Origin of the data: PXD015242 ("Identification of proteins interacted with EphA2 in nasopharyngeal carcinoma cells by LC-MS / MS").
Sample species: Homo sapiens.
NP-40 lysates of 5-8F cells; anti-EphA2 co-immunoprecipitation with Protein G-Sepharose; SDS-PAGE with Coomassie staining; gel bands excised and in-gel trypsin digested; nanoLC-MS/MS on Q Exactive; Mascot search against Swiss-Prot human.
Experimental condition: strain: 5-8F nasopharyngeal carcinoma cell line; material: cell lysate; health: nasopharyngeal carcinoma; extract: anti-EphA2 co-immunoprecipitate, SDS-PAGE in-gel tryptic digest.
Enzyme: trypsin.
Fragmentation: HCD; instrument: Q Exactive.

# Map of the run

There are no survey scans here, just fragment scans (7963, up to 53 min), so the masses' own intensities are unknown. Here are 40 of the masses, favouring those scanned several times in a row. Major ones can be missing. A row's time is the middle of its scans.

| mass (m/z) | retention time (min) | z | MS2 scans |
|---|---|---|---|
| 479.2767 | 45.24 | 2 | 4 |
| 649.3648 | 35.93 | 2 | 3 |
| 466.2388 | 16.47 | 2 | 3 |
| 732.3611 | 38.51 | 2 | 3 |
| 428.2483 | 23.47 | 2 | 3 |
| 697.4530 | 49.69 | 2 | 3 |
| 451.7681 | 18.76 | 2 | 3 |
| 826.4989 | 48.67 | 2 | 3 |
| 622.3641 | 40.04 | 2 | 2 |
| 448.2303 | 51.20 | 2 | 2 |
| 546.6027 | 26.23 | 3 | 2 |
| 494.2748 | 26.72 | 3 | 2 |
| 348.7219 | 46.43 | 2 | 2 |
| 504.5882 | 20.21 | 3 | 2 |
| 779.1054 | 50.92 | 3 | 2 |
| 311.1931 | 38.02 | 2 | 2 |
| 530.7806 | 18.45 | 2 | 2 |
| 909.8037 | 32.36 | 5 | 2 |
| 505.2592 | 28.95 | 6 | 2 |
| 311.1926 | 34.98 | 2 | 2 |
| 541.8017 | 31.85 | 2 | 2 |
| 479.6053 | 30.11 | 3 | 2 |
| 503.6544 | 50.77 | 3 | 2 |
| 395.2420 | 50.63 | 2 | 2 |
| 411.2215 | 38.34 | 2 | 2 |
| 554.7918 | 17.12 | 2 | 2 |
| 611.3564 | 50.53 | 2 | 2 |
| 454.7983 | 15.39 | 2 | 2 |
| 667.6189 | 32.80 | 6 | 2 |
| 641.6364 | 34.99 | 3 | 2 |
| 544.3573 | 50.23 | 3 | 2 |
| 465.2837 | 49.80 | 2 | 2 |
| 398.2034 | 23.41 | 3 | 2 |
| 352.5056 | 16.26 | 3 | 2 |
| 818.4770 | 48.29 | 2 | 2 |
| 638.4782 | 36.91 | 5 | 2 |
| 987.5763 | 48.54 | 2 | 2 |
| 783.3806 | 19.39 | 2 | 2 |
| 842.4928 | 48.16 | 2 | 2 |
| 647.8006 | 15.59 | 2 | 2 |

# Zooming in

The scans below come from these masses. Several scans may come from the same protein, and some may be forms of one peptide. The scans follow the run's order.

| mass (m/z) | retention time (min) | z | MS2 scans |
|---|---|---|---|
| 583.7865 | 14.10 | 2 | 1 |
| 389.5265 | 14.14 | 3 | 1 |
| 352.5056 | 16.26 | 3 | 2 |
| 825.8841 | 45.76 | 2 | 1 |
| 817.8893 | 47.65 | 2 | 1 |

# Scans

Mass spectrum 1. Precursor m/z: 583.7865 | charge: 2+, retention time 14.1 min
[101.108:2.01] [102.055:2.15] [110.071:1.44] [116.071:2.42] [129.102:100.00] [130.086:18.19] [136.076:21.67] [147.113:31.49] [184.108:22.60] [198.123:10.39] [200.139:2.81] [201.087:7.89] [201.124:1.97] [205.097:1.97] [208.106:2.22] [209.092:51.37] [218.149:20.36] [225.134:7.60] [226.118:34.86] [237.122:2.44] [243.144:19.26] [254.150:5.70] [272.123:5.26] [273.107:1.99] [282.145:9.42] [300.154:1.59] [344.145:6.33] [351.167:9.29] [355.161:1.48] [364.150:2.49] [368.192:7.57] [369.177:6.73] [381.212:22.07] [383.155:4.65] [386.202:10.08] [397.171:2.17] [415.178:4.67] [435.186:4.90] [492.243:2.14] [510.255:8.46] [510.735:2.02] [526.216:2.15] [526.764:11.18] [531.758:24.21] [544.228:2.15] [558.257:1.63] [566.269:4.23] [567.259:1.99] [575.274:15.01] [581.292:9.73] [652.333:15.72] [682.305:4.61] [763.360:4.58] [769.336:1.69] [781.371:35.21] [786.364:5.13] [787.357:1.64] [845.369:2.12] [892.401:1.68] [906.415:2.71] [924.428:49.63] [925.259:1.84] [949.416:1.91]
Annotation: 101.11 = imm. K; 102.06 = imm. E; 129.10 = y1-H2O; 130.09 = y1-NH3; 136.08 = imm. Y; 147.11 = y1; 200.14 = y2-H2O; 201.09 = int. EA; 201.12 = y2-NH3; 218.15 = y2; 225.13 = b2-H2O; 226.12 = b2-NH3; 243.14 = b2; 272.12 = int. EAA; 273.11 = int. E(me)E; 282.15 = y5-H2O++; 344.15 = int. E(me)EA; 364.15 = int. AEY; 368.19 = b3-H2O; 369.18 = b3-NH3; 381.21 = y3; 386.20 = b3; 415.18 = int. E(me)EAA; 435.19 = int. AAEY; 492.24 = y4-H2O; 510.26 = y4; 510.74 = b9++; 526.76 = y9++; 575.27 = precursor-NH3++; 581.29 = y5; 652.33 = y6; 763.36 = y7-H2O; 769.34 = b7-NH3; 781.37 = y7; 786.36 = b7; 906.42 = y8-H2O; 924.43 = y8; 949.42 = b8
Shortlist:
1. NKE(me)EAAEYAK (confidence 90%)

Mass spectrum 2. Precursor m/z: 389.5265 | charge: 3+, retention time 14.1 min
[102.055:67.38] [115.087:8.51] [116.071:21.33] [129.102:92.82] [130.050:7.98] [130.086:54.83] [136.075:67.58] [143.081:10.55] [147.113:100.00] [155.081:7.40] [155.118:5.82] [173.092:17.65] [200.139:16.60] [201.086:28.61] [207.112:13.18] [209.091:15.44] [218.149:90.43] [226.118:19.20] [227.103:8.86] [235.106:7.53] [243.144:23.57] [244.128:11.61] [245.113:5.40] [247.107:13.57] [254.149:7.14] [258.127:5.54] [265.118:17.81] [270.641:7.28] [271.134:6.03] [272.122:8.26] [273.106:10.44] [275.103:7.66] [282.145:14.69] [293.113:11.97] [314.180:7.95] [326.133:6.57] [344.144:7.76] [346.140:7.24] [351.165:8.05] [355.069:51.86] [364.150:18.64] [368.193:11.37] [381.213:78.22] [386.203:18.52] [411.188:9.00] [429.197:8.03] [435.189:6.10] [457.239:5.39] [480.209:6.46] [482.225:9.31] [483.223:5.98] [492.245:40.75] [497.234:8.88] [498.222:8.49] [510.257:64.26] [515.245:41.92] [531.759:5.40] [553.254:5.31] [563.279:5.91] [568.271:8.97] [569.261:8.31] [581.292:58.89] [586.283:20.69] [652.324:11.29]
The same neutral mass as scan 1, at another charge and at about the same time. Recurring here: scan 1's b2, b3, y1, y2, y3, y4, y5 and y6.
Annotation: 102.06 = imm. E; 115.09 = int. AA-CO; 129.10 = y1-H2O; 130.09 = y1-NH3; 136.08 = imm. Y; 143.08 = int. AA; 147.11 = y1; 173.09 = int. EA-CO; 200.14 = y2-H2O; 201.09 = int. EA; 207.11 = int. YA-CO; 218.15 = y2; 226.12 = b2-NH3; 235.11 = int. YA; 243.14 = b2; 245.11 = int. E(me)E-CO; 258.13 = b4++; 265.12 = int. EY-CO; 272.12 = int. EAA; 273.11 = int. E(me)E; 275.10 = int. EY-H2O; 282.15 = y5-H2O++; 293.11 = int. EY; 326.13 = int. E(me)EA-H2O; 344.14 = int. E(me)EA; 346.14 = int. AEY-H2O; 364.15 = int. AEY; 368.19 = b3-H2O; 381.21 = y3; 386.20 = b3; 435.19 = int. AAEY; 492.25 = y4-H2O; 497.23 = b4-H2O; 498.22 = b4-NH3; 510.26 = y4; 515.25 = b4; 563.28 = y5-H2O; 568.27 = b5-H2O; 569.26 = b5-NH3; 581.29 = y5; 586.28 = b5; 652.32 = y6
Shortlist:
1. NKE(me)EAAEYAK (confidence 90%)

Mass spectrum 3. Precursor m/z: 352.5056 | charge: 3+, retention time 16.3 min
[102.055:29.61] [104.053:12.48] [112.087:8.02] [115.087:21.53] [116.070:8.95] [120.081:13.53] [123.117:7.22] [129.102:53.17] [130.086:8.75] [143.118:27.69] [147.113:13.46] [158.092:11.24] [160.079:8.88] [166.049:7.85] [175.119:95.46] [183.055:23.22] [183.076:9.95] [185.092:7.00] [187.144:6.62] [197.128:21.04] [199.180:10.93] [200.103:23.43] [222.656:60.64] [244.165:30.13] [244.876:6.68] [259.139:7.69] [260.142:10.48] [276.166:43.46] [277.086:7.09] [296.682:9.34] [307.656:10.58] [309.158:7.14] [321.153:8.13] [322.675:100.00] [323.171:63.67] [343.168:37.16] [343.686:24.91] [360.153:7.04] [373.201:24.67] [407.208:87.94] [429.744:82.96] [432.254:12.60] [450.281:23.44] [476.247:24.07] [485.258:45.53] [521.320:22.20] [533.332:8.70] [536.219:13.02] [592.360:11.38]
Annotation: 102.06 = imm. E; 104.05 = imm. M; 112.09 = imm. R-NH3; 158.09 = y1-NH3; 175.12 = y1; 259.14 = y2-NH3; 260.14 = b2; 276.17 = y2; 407.21 = y3; 536.22 = b4
Shortlist:
1. KMM(ox)EIMTR (confidence 90%)
2. KM(ox)MEIMTR (confidence 5%)

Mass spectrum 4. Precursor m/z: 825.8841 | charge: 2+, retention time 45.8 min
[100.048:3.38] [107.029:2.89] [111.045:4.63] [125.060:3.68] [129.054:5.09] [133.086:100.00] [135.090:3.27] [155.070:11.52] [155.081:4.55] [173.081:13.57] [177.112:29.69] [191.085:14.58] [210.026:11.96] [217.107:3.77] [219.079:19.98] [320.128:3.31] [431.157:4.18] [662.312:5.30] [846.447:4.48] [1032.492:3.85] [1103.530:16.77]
Annotation: 155.08 = b2-CH4SO; 191.09 = a2; 219.08 = b2; 320.13 = b3; 431.16 = b4-H2O; 662.31 = y5; 1032.49 = y9; 1103.53 = y10
Shortlist:
1. M(ox)ATEVAADALGEE(me)WK (confidence 20%)
2. M(ox)ATEVAADALGE(me)EWK (confidence 20%)

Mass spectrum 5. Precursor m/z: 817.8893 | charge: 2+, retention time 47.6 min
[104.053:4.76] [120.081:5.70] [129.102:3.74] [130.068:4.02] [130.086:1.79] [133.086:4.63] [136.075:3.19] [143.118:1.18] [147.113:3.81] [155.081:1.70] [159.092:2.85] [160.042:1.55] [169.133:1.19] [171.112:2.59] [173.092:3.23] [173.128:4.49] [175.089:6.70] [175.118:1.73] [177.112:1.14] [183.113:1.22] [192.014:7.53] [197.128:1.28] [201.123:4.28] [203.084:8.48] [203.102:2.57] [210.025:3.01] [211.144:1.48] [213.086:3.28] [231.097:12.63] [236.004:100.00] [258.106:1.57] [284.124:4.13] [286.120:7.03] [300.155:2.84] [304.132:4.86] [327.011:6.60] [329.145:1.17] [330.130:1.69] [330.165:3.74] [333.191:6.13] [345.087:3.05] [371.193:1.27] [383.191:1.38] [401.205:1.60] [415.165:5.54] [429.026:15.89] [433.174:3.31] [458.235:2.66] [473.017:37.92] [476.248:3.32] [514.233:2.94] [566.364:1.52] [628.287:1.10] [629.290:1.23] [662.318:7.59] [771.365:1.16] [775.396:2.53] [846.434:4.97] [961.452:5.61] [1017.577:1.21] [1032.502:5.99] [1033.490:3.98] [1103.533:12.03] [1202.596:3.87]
Annotation: 104.05 = imm. M; 129.10 = y1-H2O; 130.09 = y1-NH3; 147.11 = y1; 159.09 = imm. W; 175.09 = a2; 203.08 = b2; 258.11 = int. AAD; 286.12 = b3-H2O; 300.16 = int. EVA; 304.13 = b3; 329.15 = int. AADA; 330.13 = int. GEE(me); 330.17 = int. TEV; 333.19 = y2; 371.19 = int. EVAA; 401.21 = int. ATEV; 415.17 = b4-H2O; 433.17 = b4; 458.24 = y3-H2O; 476.25 = y3; 514.23 = b5-H2O; 662.32 = y5; 775.40 = y6; 846.43 = y7; 961.45 = y8; 1032.50 = y9; 1103.53 = y10; 1202.60 = y11
Shortlist:
1. MATEVAADALGEE(me)WK (confidence 90%)

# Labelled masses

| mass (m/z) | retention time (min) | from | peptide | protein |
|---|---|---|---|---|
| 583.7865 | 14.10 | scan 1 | NKE(me)EAAEYAK | RPS6 |
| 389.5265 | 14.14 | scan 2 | NKE(me)EAAEYAK | RPS6 |
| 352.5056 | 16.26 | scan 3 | KMM(ox)EIMTR (site uncertain) | RPS3A |
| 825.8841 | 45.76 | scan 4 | M(ox)ATEVAADALGEE(me)WK (only a guess) | RPS6, if the peptide is right |
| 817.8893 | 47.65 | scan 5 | MATEVAADALGEE(me)WK | RPS6 |

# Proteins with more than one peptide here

- Scans 1, 2 and 5: 2 peptides of Small ribosomal subunit protein eS6 (RPS6, P62753). These scans cover residues 32-46 and 202-211 of its 249 residues. Scan 4 may belong here too.